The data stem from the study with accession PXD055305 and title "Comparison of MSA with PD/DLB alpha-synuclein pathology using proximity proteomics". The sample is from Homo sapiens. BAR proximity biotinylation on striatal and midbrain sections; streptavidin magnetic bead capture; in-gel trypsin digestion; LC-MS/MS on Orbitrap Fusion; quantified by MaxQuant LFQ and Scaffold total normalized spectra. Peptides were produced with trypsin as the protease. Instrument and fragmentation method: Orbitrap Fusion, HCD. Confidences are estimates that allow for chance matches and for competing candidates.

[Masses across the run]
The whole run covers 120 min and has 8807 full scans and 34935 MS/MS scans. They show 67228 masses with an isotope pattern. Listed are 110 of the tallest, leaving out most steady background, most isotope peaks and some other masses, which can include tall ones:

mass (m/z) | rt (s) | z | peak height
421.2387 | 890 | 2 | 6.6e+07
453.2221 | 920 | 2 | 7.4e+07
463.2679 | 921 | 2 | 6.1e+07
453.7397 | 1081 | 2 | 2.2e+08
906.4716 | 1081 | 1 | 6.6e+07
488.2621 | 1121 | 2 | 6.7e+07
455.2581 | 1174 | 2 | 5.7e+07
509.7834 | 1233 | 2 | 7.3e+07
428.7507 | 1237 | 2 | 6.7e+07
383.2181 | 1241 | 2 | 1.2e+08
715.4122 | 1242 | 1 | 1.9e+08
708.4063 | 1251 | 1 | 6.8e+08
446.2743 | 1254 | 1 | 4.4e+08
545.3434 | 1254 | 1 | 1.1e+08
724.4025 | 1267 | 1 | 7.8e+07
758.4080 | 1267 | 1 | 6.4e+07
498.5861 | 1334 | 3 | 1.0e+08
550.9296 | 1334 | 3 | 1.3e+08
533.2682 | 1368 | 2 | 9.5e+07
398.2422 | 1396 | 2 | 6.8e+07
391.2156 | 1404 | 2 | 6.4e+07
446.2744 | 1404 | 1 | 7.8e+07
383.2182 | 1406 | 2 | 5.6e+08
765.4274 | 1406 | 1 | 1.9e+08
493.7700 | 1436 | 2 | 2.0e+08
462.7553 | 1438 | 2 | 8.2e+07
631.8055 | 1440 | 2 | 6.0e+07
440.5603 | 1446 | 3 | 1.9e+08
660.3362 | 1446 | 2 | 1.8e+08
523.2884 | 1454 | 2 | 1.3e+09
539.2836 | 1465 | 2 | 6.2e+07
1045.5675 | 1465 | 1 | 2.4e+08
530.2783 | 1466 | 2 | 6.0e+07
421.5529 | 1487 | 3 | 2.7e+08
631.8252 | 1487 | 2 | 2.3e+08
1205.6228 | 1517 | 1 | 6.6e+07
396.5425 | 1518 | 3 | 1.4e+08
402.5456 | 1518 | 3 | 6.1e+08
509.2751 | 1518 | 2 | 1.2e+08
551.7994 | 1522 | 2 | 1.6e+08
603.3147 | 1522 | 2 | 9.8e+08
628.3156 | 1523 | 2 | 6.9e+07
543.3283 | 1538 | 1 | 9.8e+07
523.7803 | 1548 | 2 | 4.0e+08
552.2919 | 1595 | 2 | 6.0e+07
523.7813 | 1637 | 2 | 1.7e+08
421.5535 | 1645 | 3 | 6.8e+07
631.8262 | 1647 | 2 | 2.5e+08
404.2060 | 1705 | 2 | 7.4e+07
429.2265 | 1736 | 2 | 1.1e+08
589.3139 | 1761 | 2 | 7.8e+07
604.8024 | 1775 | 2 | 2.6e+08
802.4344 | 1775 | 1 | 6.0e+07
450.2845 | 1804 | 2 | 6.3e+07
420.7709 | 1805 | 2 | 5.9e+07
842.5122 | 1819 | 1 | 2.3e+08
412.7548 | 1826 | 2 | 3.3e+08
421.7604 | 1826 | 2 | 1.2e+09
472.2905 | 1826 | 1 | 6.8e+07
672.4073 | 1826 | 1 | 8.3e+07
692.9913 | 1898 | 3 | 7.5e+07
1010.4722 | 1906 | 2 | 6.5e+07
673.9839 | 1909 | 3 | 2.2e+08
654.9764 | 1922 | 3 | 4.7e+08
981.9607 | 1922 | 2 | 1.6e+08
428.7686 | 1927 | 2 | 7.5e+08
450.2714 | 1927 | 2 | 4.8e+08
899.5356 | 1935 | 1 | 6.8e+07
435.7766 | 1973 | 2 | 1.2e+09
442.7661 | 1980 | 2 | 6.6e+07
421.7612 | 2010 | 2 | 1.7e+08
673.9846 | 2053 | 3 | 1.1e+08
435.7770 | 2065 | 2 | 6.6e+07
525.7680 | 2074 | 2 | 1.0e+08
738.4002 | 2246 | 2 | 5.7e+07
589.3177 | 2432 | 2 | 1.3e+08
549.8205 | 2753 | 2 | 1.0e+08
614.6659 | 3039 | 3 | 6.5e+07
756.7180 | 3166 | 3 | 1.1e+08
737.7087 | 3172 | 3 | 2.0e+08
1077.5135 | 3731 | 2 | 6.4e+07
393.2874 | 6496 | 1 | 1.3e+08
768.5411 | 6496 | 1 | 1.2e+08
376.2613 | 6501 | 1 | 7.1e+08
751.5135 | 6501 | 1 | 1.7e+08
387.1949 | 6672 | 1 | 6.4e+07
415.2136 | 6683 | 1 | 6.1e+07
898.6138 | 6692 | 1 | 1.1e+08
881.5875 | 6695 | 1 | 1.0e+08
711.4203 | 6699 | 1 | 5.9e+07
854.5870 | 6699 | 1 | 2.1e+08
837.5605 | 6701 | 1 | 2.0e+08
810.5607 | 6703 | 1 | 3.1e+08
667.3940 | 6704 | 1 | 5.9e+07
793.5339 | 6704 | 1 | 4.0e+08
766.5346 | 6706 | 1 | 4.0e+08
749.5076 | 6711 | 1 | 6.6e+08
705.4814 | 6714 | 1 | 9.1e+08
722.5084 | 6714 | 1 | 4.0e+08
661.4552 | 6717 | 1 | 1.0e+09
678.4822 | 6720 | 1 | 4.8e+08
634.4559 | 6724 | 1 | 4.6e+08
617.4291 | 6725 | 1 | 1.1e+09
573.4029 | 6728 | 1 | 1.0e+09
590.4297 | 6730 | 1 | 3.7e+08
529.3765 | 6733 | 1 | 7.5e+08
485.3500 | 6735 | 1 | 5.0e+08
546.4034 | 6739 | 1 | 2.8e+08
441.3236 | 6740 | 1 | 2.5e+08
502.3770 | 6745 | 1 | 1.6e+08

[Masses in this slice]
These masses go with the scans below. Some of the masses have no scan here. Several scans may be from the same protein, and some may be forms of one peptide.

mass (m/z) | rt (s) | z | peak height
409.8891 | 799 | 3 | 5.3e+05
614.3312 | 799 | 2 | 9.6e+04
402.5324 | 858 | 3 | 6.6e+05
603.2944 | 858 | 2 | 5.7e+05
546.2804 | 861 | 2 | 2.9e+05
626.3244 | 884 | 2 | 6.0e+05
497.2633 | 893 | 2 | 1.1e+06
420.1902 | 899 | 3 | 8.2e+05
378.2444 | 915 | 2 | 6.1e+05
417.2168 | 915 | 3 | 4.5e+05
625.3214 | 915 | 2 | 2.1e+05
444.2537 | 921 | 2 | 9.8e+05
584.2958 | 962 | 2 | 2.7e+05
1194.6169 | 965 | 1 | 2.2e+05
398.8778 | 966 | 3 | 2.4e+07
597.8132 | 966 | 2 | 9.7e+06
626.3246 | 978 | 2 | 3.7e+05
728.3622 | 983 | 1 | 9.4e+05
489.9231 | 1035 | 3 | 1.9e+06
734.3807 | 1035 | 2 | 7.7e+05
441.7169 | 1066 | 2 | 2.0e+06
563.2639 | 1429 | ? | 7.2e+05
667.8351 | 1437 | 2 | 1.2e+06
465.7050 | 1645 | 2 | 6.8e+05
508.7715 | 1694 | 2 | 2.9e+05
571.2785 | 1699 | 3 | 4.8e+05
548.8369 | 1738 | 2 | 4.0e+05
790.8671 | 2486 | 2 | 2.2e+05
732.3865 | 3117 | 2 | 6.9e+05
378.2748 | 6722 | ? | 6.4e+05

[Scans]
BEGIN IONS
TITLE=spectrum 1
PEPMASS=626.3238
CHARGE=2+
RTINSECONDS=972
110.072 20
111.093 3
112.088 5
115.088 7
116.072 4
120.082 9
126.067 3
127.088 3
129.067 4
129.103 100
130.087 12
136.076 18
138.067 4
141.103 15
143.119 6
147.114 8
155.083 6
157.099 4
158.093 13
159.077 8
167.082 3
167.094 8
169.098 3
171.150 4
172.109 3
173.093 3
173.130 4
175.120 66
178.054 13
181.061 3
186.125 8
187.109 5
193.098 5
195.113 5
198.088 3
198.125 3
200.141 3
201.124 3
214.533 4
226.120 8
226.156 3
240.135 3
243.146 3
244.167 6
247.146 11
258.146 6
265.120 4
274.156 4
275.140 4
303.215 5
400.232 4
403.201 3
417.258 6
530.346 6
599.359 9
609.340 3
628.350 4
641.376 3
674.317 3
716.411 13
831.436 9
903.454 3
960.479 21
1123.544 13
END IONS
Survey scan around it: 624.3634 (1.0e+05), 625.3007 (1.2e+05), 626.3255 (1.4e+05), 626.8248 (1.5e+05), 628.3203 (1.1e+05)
Fragment ions: 112.088 immonium R-NH3, 136.076 immonium Y, 158.093 y1-NH3, 175.120 y1, 274.156 b2-H2O, 275.140 b2-NH3, 303.215 y2, 400.232 y3-NH3, 403.201 b3-H2O, 417.258 y3, 530.346 y4, 716.411 y5, 831.436 y6, 960.479 y7, 1123.544 y8
Putative peptide: KYEDE[+57.0215]INKR (0.70); or KYED[+57.0215]EINKR (0.05); or anything else (0.25)
The site of the modification is ambiguous.

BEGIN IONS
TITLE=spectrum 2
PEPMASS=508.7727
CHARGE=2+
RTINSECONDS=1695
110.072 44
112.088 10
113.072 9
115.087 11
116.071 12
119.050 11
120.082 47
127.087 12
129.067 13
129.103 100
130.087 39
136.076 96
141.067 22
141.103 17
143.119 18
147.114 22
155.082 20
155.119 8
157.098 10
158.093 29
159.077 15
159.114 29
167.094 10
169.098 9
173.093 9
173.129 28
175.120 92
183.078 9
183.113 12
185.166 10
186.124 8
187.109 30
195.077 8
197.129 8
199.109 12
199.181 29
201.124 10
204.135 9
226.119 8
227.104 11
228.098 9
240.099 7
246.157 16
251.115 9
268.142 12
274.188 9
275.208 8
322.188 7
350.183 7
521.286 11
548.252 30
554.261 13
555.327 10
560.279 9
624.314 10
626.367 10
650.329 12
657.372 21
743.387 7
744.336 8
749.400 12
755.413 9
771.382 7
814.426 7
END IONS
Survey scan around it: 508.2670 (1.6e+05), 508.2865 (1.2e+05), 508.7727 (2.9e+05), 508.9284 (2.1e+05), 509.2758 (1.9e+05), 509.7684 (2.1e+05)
Fragment ions: 112.088 immonium R-NH3, 120.082 immonium F, 158.093 y1-NH3, 175.120 y1, 246.157 y2, 251.115 b2-NH3, 268.142 b2, 350.183 b3-NH3, 521.286 y4, 624.314 b5, 650.329 y5, 743.387 a6, 749.400 y6, 771.382 b6
Putative peptide: [-17.0265]-QRVEQFAR (0.99)

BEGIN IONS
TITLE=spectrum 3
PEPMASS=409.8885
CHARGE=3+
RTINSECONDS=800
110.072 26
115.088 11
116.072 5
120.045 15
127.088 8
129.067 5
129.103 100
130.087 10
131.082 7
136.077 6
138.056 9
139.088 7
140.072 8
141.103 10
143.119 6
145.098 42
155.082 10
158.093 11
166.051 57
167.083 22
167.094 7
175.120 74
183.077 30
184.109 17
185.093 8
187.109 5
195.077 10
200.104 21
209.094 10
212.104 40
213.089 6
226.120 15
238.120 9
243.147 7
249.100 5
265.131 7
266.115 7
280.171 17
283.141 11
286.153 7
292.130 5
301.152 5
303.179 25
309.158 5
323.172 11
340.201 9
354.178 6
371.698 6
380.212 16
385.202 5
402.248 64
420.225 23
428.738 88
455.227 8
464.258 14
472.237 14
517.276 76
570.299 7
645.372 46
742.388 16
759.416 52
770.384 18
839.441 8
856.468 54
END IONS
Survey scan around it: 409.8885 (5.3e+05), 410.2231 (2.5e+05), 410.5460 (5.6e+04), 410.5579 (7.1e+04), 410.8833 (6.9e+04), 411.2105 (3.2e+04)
Fragment ions: 158.093 y1-NH3, 175.120 y1, 183.077 b2-NH3, 184.109 internal PN-CO, 200.104 b2, 212.104 internal PN, 243.147 internal NK, 283.141 b3-H2O, 286.153 y2-NH3, 301.152 b3, 303.179 y2, 340.201 internal PNK, 354.178 b4-H2O, 371.698 y6-NH3^2, 380.212 y6^2, 402.248 y3, 420.225 y7-NH3^2, 428.738 y7^2, 455.227 internal PNKD, 464.258 y8^2, 517.276 y4, 570.299 y10-NH3^2, 645.372 y5, 742.388 y6-NH3, 759.416 y6, 839.441 y7-NH3, 856.468 y7
Putative peptide: AQTAPNKDVQR (0.99)

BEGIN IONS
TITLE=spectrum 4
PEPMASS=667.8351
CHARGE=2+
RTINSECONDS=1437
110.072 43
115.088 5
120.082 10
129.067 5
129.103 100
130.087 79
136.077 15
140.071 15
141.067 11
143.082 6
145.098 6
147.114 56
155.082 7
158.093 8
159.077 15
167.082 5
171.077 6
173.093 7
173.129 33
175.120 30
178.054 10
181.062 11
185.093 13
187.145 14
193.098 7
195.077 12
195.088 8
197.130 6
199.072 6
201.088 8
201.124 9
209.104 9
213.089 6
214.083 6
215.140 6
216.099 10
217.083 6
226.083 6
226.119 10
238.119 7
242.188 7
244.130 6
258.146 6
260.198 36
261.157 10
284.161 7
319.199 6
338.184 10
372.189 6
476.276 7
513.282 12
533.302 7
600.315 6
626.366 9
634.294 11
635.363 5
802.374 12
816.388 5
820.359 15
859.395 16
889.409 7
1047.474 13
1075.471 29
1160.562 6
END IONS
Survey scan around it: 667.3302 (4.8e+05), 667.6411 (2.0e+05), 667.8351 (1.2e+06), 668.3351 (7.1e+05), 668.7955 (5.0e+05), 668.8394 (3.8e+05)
Fragment ions: 129.103 y1-H2O, 130.087 y1-NH3, 147.114 y1, 242.188 y2-H2O, 260.198 y2, 476.276 y4, 859.395 b7, 1047.474 a9, 1075.471 b9
Putative peptide: [+57.0215]-SDQSRLDSELK (0.15); or SDQSRLDSE[+57.0215]LK (0.10); or SDQSRLD[+57.0215]SELK (0.10); or SD[+57.0215]QSRLDSELK (0.10); or anything else (0.55)
The site of the modification is ambiguous.

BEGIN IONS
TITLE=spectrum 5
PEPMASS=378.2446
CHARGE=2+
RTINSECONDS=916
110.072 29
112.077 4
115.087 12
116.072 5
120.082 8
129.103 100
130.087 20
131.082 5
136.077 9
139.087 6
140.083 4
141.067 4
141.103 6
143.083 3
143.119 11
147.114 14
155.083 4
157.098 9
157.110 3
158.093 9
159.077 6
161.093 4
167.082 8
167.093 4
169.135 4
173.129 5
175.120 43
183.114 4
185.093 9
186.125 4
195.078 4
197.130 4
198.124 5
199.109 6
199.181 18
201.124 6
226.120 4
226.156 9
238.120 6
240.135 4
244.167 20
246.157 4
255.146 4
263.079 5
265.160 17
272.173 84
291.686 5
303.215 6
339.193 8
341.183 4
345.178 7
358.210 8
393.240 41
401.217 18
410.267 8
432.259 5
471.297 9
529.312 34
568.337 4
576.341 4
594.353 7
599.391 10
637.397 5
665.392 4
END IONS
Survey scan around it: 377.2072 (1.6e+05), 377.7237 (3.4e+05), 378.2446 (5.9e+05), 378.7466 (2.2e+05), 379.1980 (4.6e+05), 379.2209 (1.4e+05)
Fragment ions: 129.103 y1-H2O, 130.087 y1-NH3, 147.114 y1, 226.156 y2-H2O, 244.167 y2, 341.183 y3-NH3, 358.210 y3, 471.297 y4
Putative peptide: KVGINPK (0.90)

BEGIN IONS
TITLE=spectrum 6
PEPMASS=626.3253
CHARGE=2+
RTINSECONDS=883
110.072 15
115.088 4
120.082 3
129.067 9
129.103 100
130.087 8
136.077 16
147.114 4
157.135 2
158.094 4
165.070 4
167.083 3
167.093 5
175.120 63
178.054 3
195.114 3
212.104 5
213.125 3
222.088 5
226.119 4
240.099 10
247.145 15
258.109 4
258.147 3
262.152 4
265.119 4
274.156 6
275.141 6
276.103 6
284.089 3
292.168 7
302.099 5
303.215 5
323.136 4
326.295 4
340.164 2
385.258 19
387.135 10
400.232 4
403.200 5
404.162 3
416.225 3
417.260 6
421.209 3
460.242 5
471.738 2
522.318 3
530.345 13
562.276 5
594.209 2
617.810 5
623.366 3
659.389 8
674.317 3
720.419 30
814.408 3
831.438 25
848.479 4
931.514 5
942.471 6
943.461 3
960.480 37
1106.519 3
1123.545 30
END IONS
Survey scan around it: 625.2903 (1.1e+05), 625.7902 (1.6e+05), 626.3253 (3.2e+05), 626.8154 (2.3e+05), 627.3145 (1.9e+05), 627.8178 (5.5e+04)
Fragment ions: 136.077 immonium Y, 158.094 y1-NH3, 175.120 y1, 274.156 b2-H2O, 275.141 b2-NH3, 284.089 internal ED[+57.0215]-H2O, 292.168 b2, 302.099 internal ED[+57.0215], 303.215 y2, 400.232 y3-NH3, 403.200 b3-H2O, 416.225 y6^2, 417.260 y3, 421.209 b3, 471.738 y7-H2O^2, 530.345 y4, 562.276 y8^2, 594.209 internal YED[+57.0215]E, 617.810 prec-NH3^2, 659.389 y5, 814.408 y6-NH3, 831.438 y6, 942.471 y7-H2O, 943.461 y7-NH3, 960.480 y7, 1106.519 y8-NH3, 1123.545 y8
Putative peptide: KYED[+57.0215]EINKR (0.75); or anything else (0.25)

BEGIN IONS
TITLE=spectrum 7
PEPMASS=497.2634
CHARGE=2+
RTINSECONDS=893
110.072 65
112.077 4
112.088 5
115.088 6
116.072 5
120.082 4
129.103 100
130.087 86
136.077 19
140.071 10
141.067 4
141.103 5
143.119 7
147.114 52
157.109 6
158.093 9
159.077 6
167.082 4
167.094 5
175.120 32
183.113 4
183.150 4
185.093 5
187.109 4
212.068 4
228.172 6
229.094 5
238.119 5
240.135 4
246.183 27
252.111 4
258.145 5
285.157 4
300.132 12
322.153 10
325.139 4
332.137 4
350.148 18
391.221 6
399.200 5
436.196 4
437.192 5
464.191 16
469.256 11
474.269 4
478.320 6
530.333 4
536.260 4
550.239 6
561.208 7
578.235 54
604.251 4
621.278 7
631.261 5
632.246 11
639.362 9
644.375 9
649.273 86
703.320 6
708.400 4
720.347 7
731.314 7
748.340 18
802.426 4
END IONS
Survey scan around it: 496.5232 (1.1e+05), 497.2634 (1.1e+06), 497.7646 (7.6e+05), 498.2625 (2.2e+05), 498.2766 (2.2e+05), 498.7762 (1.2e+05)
Fragment ions: 110.072 immonium H, 129.103 y1-H2O, 130.087 y1-NH3, 147.114 y1, 185.093 a2, 228.172 y2-H2O, 229.094 internal NN, 246.183 y2, 252.111 internal HN, 285.157 internal NAV, 300.132 internal NNA, 322.153 a3, 325.139 b6^2, 332.137 b3-H2O, 350.148 b3, 391.221 y7^2, 399.200 internal NNAV, 436.196 a4, 437.192 internal HNNA, 464.191 b4, 530.333 y5, 550.239 a5, 561.208 b5-NH3, 578.235 b5, 621.278 a6, 631.261 b6-H2O, 632.246 b6-NH3, 644.375 y6, 649.273 b6, 720.347 a7, 731.314 b7-NH3, 748.340 b7
Putative peptide: [-17.0265]-QTHNNAVVK (0.99)

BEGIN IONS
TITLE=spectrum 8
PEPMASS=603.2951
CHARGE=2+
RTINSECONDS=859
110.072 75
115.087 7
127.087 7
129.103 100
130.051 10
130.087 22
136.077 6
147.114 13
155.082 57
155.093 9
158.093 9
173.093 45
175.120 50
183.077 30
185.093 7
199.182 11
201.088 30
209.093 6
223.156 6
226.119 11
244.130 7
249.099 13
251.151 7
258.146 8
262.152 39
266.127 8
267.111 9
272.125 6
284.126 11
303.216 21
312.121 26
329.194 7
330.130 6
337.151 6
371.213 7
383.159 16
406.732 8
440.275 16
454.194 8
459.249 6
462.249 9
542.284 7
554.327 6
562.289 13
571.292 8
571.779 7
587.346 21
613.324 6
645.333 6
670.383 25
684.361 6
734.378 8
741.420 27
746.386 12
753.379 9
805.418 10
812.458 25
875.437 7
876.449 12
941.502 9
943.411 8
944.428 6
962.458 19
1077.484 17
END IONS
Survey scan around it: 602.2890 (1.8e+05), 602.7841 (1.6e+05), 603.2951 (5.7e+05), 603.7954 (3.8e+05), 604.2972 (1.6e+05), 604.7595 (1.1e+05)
Fragment ions: 110.072 immonium H, 129.103 y1-H2O, 130.087 y1-NH3, 147.114 y1, 173.093 a2, 183.077 b2-H2O, 201.088 b2, 272.125 internal AEA, 303.216 y2, 312.121 b3-H2O, 330.130 b3, 383.159 b4-H2O, 440.275 y3, 454.194 b5-H2O, 571.292 prec-CH4SO^2, 587.346 y4, 670.383 y5-CH4SO, 734.378 y5, 741.420 y6-CH4SO, 805.418 y6, 812.458 y7-CH4SO, 876.449 y7, 941.502 y8-CH4SO
Putative peptide: EAEAAM[+15.9949]FHRK (0.99)

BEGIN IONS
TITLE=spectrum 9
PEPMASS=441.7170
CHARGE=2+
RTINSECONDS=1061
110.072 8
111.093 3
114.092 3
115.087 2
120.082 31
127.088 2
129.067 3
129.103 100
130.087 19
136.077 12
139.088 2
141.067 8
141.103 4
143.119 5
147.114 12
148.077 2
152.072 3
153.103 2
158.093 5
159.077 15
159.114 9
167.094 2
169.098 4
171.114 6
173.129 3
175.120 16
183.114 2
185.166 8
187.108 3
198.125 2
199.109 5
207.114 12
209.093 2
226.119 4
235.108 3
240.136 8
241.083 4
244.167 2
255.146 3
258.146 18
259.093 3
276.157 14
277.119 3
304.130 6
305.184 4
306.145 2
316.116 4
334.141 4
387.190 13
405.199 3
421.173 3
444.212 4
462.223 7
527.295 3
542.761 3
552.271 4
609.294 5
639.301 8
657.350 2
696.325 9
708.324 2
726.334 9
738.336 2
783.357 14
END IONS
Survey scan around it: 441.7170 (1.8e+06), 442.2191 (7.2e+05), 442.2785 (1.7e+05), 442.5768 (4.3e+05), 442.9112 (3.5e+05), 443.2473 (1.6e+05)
Fragment ions: 120.082 immonium F, 129.103 a1, 130.087 y1-NH3, 147.114 y1, 207.114 internal SF-CO, 226.119 b2-H2O, 235.108 internal SF, 241.083 internal EE-H2O, 258.146 y2-H2O, 259.093 internal EE, 276.157 y2, 277.119 internal FE, 387.190 y3-H2O, 405.199 y3, 552.271 y4, 639.301 y5, 708.324 y6-H2O, 726.334 y6
Putative peptide: [+57.0215]-VSSFEEK (0.50); or VSSFE[+57.0215]EK (0.25); or anything else (0.25)
The site of the modification is ambiguous.

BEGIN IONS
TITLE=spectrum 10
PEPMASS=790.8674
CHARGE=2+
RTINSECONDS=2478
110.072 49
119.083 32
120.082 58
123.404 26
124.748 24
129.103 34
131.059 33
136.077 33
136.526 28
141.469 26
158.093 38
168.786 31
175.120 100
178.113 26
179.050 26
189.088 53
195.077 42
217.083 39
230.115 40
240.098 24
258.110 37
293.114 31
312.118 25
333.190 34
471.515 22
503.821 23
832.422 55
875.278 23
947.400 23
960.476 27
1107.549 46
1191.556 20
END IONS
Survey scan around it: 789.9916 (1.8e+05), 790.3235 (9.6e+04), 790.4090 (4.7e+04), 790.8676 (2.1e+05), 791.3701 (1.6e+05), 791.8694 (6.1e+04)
Fragment ions: 120.082 immonium F, 158.093 y1-NH3, 175.120 y1, 189.088 a2, 217.083 b2, 230.115 internal EQ-CO, 240.098 internal EQ-H2O, 258.110 internal EQ, 333.190 y3, 832.422 y7, 960.476 y8, 1107.549 y9
Putative peptide: SEQEFQEQLESAR (0.90)

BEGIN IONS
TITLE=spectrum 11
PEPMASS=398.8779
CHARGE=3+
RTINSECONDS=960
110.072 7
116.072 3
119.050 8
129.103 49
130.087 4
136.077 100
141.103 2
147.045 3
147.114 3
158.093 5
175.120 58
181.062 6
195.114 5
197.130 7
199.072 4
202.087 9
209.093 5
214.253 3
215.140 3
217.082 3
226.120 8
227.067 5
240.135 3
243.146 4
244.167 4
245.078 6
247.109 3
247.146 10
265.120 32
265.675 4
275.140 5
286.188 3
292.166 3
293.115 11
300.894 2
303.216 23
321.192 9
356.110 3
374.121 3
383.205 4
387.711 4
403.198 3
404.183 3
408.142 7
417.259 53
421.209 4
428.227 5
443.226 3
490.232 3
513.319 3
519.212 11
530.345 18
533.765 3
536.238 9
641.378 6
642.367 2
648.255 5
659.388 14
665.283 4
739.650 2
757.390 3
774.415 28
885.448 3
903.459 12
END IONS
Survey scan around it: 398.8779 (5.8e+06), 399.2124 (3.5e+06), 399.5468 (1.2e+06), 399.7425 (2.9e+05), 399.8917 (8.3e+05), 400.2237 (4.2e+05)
Fragment ions: 136.077 immonium Y, 158.093 y1-NH3, 175.120 y1, 217.082 internal ED-CO, 227.067 internal ED-H2O, 243.146 internal NK, 245.078 internal ED, 265.120 internal YE-CO, 265.675 y4^2, 275.140 b2-NH3, 286.188 y2-NH3, 292.166 b2, 293.115 internal YE, 303.216 y2, 321.192 y5-H2O^2, 356.110 internal EDE-H2O, 374.121 internal EDE, 387.711 y6^2, 403.198 b3-H2O, 404.183 b3-NH3, 408.142 internal YED, 417.259 y3, 421.209 b3, 443.226 y7-H2O^2, 513.319 y4-NH3, 519.212 b4-NH3, 530.345 y4, 533.765 y8^2, 536.238 b4, 641.378 y5-H2O, 642.367 y5-NH3, 648.255 b5-NH3, 659.388 y5, 665.283 b5, 757.390 y6-NH3, 774.415 y6, 885.448 y7-H2O, 903.459 y7
Putative peptide: KYEDEINKR (0.99)

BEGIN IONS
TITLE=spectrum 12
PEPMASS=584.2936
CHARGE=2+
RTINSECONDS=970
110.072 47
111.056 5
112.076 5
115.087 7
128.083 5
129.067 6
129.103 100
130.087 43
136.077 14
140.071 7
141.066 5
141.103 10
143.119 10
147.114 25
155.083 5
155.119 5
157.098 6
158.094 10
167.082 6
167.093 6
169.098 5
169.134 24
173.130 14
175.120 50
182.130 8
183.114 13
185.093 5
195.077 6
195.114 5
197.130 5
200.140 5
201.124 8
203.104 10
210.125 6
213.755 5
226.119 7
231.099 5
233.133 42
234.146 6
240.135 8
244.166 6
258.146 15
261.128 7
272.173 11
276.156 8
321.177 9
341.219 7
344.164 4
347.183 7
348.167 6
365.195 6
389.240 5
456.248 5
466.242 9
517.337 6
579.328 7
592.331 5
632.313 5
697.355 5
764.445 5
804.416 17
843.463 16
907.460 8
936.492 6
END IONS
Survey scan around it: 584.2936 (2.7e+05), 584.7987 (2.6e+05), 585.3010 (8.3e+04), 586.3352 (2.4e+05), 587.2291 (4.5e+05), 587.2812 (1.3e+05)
Fragment ions: 129.103 y1-H2O, 130.087 y1-NH3, 147.114 y1, 197.130 b2-CH4SO, 233.133 a2, 258.146 y2-H2O, 261.128 b2, 276.156 y2, 344.164 b3-CH4SO, 389.240 y3, 517.337 y4, 843.463 y7-CH4SO, 907.460 y7
Putative peptide: M[+15.9949]IM[+15.9949]QDKLEK (0.99)

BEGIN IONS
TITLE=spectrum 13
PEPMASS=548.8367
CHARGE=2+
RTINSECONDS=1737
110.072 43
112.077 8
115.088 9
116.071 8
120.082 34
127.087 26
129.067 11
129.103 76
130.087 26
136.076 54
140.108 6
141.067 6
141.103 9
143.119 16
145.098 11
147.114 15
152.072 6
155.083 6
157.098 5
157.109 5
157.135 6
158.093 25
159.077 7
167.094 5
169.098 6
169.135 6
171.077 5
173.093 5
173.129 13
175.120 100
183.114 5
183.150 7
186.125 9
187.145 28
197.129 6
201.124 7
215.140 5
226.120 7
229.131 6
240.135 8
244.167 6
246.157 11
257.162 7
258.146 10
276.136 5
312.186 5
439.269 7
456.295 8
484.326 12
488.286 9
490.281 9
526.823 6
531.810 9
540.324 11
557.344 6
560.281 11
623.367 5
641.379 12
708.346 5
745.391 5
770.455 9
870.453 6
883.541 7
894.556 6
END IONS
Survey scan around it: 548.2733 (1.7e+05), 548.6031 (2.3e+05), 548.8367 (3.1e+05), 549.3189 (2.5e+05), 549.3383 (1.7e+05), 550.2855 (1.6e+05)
Fragment ions: 157.109 y1-H2O, 158.093 y1-NH3, 175.120 y1, 229.131 y2-NH3, 246.157 y2, 312.186 b5-H2O^2, 439.269 y4-NH3, 456.295 y4, 540.324 b4, 557.344 y5, 623.367 b5-H2O, 641.379 b5, 770.455 y7, 883.541 y8
Putative peptide: [+57.0215]-RLNVTPLAR (0.85); or anything else (0.15)

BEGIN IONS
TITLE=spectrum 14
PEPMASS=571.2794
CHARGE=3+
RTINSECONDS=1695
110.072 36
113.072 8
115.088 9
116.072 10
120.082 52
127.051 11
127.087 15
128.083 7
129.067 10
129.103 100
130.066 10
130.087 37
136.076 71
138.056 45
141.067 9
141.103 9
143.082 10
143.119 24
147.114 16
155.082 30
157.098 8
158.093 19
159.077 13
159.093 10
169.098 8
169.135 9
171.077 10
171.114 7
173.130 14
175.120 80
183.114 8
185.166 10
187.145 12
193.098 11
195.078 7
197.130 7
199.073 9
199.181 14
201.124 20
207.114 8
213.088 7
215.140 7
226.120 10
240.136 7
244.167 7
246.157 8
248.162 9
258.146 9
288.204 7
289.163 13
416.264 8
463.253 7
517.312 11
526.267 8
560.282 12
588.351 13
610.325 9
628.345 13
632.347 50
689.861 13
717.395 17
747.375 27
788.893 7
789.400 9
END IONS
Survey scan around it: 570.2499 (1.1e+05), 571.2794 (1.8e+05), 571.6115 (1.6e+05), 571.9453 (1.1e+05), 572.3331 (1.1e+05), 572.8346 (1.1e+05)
Fragment ions: 120.082 immonium F, 155.082 b2-CH4SO, 158.093 y1-NH3, 175.120 y1, 288.204 y2, 416.264 y3, 517.312 y4, 588.351 y5, 632.347 y10^2, 689.861 y11^2, 717.395 y6, 747.375 y12^2
Putative peptide: AM[+15.9949]DDKRFDEATQLR (0.99)

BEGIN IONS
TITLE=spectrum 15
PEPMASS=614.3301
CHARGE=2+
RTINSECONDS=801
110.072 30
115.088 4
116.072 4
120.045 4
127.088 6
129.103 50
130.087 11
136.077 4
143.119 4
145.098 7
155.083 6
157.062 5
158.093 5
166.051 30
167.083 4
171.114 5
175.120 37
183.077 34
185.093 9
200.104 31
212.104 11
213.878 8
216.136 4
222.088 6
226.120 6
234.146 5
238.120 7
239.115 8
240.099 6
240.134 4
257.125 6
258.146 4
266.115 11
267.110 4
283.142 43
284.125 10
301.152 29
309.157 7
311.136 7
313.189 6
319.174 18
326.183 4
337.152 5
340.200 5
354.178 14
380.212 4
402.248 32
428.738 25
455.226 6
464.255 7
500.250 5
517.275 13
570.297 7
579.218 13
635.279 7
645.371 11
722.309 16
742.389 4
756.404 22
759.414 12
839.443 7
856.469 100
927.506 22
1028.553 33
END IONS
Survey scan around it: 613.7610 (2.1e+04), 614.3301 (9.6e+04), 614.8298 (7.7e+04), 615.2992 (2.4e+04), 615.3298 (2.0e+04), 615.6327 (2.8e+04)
Same neutral mass as scan 3, at another charge and at about the same time. Recurring here: that scan's y3, y4, y5, y6, y6^2, y7, y7^2 and y8^2.
Fragment ions: 158.093 y1-NH3, 175.120 y1, 183.077 b2-NH3, 200.104 b2, 212.104 internal PN, 283.142 b3-H2O, 284.125 b3-NH3, 301.152 b3, 340.200 internal PNK, 354.178 b4-H2O, 380.212 y6^2, 402.248 y3, 428.738 y7^2, 455.226 internal PNKD, 464.255 y8^2, 500.250 y4-NH3, 517.275 y4, 570.297 y10-NH3^2, 645.371 y5, 742.389 y6-NH3, 759.414 y6, 839.443 y7-NH3, 856.469 y7, 927.506 y8, 1028.553 y9
Putative peptide: AQTAPNKDVQR (0.99)

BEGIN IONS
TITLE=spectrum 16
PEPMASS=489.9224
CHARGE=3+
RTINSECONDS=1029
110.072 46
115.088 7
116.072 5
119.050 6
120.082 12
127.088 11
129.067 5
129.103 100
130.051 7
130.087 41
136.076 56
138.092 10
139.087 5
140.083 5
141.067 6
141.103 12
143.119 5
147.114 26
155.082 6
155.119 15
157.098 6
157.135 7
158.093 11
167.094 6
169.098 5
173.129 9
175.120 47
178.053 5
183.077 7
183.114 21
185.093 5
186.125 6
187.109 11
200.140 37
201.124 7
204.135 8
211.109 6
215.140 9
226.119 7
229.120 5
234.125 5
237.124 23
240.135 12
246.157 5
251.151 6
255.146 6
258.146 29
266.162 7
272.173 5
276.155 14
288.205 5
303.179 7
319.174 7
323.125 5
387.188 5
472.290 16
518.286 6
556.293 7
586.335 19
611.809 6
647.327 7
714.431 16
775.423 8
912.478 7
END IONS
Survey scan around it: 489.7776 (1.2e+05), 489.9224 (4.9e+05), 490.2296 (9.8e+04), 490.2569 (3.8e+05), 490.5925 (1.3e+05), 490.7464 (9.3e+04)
Fragment ions: 110.072 immonium H, 129.103 y1-H2O, 130.087 y1-NH3, 147.114 y1, 200.140 a2, 211.109 b2-NH3, 258.146 y2-H2O, 276.155 y2, 387.188 y3-H2O, 518.286 y4, 556.293 y9^2, 611.809 y10-H2O^2, 647.327 y5, 775.423 y6, 912.478 y7
Putative peptide: NLEAQHKELEEK (0.99)

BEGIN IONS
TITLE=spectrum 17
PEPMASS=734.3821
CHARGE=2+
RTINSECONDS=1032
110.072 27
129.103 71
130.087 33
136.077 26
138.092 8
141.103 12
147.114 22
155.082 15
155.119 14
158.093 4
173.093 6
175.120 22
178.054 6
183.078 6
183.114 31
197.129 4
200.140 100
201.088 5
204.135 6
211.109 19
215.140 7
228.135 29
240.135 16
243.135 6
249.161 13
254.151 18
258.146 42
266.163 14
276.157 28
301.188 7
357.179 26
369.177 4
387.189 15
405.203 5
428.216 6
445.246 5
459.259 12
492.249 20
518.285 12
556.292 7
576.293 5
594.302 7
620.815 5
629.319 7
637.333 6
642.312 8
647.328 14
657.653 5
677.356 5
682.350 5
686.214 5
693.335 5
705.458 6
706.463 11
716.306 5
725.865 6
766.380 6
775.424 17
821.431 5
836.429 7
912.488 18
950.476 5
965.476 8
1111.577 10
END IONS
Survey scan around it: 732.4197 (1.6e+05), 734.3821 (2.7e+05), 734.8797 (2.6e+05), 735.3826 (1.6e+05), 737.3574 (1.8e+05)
The same neutral mass as scan 16, in a different charge state and at about the same time. Recurring here: scan 16's y1, y2, y4, y5, y6, y7 and y9^2.
Fragment ions: 110.072 immonium H, 129.103 y1-H2O, 130.087 y1-NH3, 147.114 y1, 173.093 internal EA-CO, 183.078 internal EA-H2O, 200.140 a2, 201.088 internal EA, 211.109 b2-NH3, 215.140 internal LE-CO, 228.135 b2, 243.135 internal LE, 258.146 y2-H2O, 266.163 internal HK, 276.157 y2, 357.179 b3, 387.189 y3-H2O, 405.203 y3, 428.216 b4, 518.285 y4, 556.292 y9^2, 620.815 y10^2, 629.319 y5-H2O, 647.328 y5, 677.356 y11^2, 693.335 b6, 725.865 prec-NH3^2, 775.424 y6, 821.431 b7, 912.488 y7, 950.476 b8, 1111.577 y9
Putative peptide: NLEAQHKELEEK (0.99)

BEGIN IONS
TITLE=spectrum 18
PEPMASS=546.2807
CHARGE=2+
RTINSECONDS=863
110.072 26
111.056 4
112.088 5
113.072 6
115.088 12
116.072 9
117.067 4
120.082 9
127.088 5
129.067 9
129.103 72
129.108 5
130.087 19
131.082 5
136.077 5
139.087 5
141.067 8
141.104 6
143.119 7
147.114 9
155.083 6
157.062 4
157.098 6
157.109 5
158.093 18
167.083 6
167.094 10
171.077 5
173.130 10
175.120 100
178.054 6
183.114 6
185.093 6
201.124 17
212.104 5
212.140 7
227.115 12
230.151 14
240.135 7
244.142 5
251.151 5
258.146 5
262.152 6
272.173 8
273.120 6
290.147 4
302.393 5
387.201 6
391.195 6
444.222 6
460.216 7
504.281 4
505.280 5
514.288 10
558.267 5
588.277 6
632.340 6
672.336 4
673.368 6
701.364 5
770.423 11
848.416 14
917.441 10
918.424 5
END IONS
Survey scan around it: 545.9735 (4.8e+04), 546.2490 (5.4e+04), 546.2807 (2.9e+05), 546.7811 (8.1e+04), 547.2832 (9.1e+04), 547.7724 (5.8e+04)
Fragment ions: 112.088 immonium R-NH3, 157.109 y1-H2O, 158.093 y1-NH3, 175.120 y1, 227.115 b2-NH3, 244.142 b2, 273.120 y2-NH3, 290.147 y2, 391.195 y3, 460.216 b4, 504.281 y4, 588.277 b5, 632.340 y5, 673.368 a6, 701.364 b6, 848.416 y7, 917.441 b8
Putative peptide: SRSEQLTDR (0.99)

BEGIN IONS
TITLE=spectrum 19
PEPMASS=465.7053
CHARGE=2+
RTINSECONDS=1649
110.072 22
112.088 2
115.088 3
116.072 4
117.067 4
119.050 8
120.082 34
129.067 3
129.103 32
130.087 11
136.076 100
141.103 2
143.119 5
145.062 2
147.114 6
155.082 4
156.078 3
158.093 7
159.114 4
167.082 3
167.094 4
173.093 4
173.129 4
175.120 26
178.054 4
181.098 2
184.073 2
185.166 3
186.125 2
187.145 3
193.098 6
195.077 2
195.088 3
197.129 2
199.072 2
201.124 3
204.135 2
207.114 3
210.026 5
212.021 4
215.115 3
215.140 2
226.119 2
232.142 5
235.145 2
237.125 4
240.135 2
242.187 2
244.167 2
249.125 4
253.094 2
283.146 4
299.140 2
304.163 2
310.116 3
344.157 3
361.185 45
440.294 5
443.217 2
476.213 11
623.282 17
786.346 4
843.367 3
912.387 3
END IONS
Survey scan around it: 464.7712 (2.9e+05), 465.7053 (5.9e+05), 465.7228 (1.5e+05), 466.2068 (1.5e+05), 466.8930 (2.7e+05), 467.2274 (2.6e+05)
Fragment ions: 112.088 immonium R-NH3, 117.067 a2, 120.082 immonium F, 136.076 immonium Y, 145.062 b2, 158.093 y1-NH3, 175.120 y1, 344.157 y2-NH3, 361.185 y2, 476.213 y3, 623.282 y4, 786.346 y5, 843.367 y6
Putative peptide: SGYFDE[+57.0215]R (0.75); or anything else (0.25)

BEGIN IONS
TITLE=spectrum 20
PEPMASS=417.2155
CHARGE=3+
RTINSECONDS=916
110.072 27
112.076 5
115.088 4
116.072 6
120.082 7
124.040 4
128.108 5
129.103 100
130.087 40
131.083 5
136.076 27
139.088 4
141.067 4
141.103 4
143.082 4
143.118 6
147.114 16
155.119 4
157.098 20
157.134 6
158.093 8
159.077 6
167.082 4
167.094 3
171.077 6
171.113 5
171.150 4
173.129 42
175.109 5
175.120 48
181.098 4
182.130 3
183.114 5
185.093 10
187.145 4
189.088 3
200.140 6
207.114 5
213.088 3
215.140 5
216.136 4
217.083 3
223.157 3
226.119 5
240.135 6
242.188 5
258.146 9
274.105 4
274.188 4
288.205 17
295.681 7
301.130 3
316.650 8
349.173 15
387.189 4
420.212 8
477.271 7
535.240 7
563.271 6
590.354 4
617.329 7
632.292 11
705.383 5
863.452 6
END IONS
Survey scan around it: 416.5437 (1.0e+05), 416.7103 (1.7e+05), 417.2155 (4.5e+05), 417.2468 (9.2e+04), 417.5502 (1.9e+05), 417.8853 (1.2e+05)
Fragment ions: 129.103 y1-H2O, 130.087 y1-NH3, 147.114 y1, 157.098 a2, 167.082 b2-H2O, 185.093 b2, 258.146 a3, 274.105 internal SAD, 295.681 y5^2, 349.173 y3, 387.189 b4, 477.271 y4, 590.354 y5, 705.383 y6, 863.452 y8
Putative peptide: SPTTSADLKSDK (0.99)

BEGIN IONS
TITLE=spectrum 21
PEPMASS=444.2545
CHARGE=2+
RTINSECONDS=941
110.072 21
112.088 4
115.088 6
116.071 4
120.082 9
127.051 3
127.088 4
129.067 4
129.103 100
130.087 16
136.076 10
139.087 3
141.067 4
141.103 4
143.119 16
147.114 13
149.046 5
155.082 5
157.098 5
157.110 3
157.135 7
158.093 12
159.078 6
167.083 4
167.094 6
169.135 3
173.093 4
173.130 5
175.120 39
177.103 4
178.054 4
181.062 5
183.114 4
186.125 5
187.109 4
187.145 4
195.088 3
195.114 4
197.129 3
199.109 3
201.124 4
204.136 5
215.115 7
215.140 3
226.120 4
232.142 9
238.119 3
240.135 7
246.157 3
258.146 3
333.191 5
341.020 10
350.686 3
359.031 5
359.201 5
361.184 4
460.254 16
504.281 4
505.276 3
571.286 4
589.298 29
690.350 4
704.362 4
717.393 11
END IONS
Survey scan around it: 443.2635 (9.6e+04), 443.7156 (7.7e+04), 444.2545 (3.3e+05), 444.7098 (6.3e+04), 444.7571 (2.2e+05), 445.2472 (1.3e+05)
Fragment ions: 112.088 immonium R-NH3, 143.119 a2, 157.110 y1-H2O, 158.093 y1-NH3, 175.120 y1, 350.686 y5-NH3^2, 359.201 y5^2, 361.184 y2, 460.254 y3, 571.286 y4-H2O, 589.298 y4, 717.393 y5
Putative peptide: GLKEVE[+57.0215]R (0.75); or anything else (0.25)

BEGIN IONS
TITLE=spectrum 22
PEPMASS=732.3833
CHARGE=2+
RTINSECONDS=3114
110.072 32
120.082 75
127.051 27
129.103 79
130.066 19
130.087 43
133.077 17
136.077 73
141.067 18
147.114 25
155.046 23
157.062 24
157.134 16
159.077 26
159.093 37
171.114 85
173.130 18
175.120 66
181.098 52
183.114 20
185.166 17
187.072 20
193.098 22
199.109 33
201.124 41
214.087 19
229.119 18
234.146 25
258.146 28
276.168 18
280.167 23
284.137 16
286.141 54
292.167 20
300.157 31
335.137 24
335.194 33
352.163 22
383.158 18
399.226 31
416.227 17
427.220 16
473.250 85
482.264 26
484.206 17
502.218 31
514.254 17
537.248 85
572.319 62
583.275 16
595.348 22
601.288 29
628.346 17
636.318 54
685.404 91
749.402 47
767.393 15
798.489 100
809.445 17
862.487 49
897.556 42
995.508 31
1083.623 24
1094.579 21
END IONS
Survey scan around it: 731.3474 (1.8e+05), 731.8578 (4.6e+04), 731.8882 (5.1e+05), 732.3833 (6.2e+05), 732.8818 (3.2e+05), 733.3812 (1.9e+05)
Fragment ions: none
Putative peptide: unassigned

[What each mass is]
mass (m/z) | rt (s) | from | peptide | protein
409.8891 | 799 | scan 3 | AQTAPNKDVQR | AARS1
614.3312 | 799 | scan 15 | AQTAPNKDVQR | AARS1
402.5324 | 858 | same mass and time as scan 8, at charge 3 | EAEAAM[+15.9949]FHRK | a variant or close relative of PKM
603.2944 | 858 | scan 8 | EAEAAM[+15.9949]FHRK | a variant or close relative of PKM
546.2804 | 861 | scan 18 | SRSEQLTDR | GPD2
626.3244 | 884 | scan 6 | KYED[+57.0215]EINKR (uncertain) | KRT1 (or a close relative), a contaminant, if the peptide is right
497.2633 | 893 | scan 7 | [-17.0265]-QTHNNAVVK | HK1
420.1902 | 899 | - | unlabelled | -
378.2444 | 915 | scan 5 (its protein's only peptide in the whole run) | KVGINPK | UGCG (rests on one peptide)
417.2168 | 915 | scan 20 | SPTTSADLKSDK | BCAS1
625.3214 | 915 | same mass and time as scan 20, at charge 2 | SPTTSADLKSDK | BCAS1
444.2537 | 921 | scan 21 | GLKEVE[+57.0215]R (uncertain) | CKMT1A (or a close relative), if the peptide is right
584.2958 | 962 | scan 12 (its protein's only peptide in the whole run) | M[+15.9949]IM[+15.9949]QDKLEK | HSPA4L (or a close relative) (rests on one peptide)
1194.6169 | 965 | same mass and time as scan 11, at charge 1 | KYEDEINKR | KRT1 (or a close relative), a contaminant
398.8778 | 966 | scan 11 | KYEDEINKR | KRT1 (or a close relative), a contaminant
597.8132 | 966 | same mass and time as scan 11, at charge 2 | KYEDEINKR | KRT1 (or a close relative), a contaminant
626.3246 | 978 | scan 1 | KYEDE[+57.0215]INKR (uncertain) | KRT1 (or a close relative), a contaminant, if the peptide is right
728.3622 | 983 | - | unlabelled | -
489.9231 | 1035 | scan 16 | NLEAQHKELEEK | SEPTIN7
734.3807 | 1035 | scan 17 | NLEAQHKELEEK | SEPTIN7
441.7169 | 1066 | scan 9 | [+57.0215]-VSSFEEK (uncertain) | MDH2, if the peptide is right
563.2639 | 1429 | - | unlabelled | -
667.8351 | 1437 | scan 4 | [+57.0215]-SDQSRLDSELK (only a guess) | KRT1 (or a close relative), a contaminant, if the peptide is right
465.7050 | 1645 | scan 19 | SGYFDE[+57.0215]R (uncertain) | CKMT1A, if the peptide is right
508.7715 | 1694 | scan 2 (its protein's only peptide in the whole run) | [-17.0265]-QRVEQFAR | SHMT2 (rests on one peptide)
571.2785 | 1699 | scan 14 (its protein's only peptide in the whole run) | AM[+15.9949]DDKRFDEATQLR | PFKL (rests on one peptide)
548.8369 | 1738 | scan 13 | [+57.0215]-RLNVTPLAR | ACAT1
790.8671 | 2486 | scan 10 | SEQEFQEQLESAR | MCCC1
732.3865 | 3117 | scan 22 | unlabelled | -
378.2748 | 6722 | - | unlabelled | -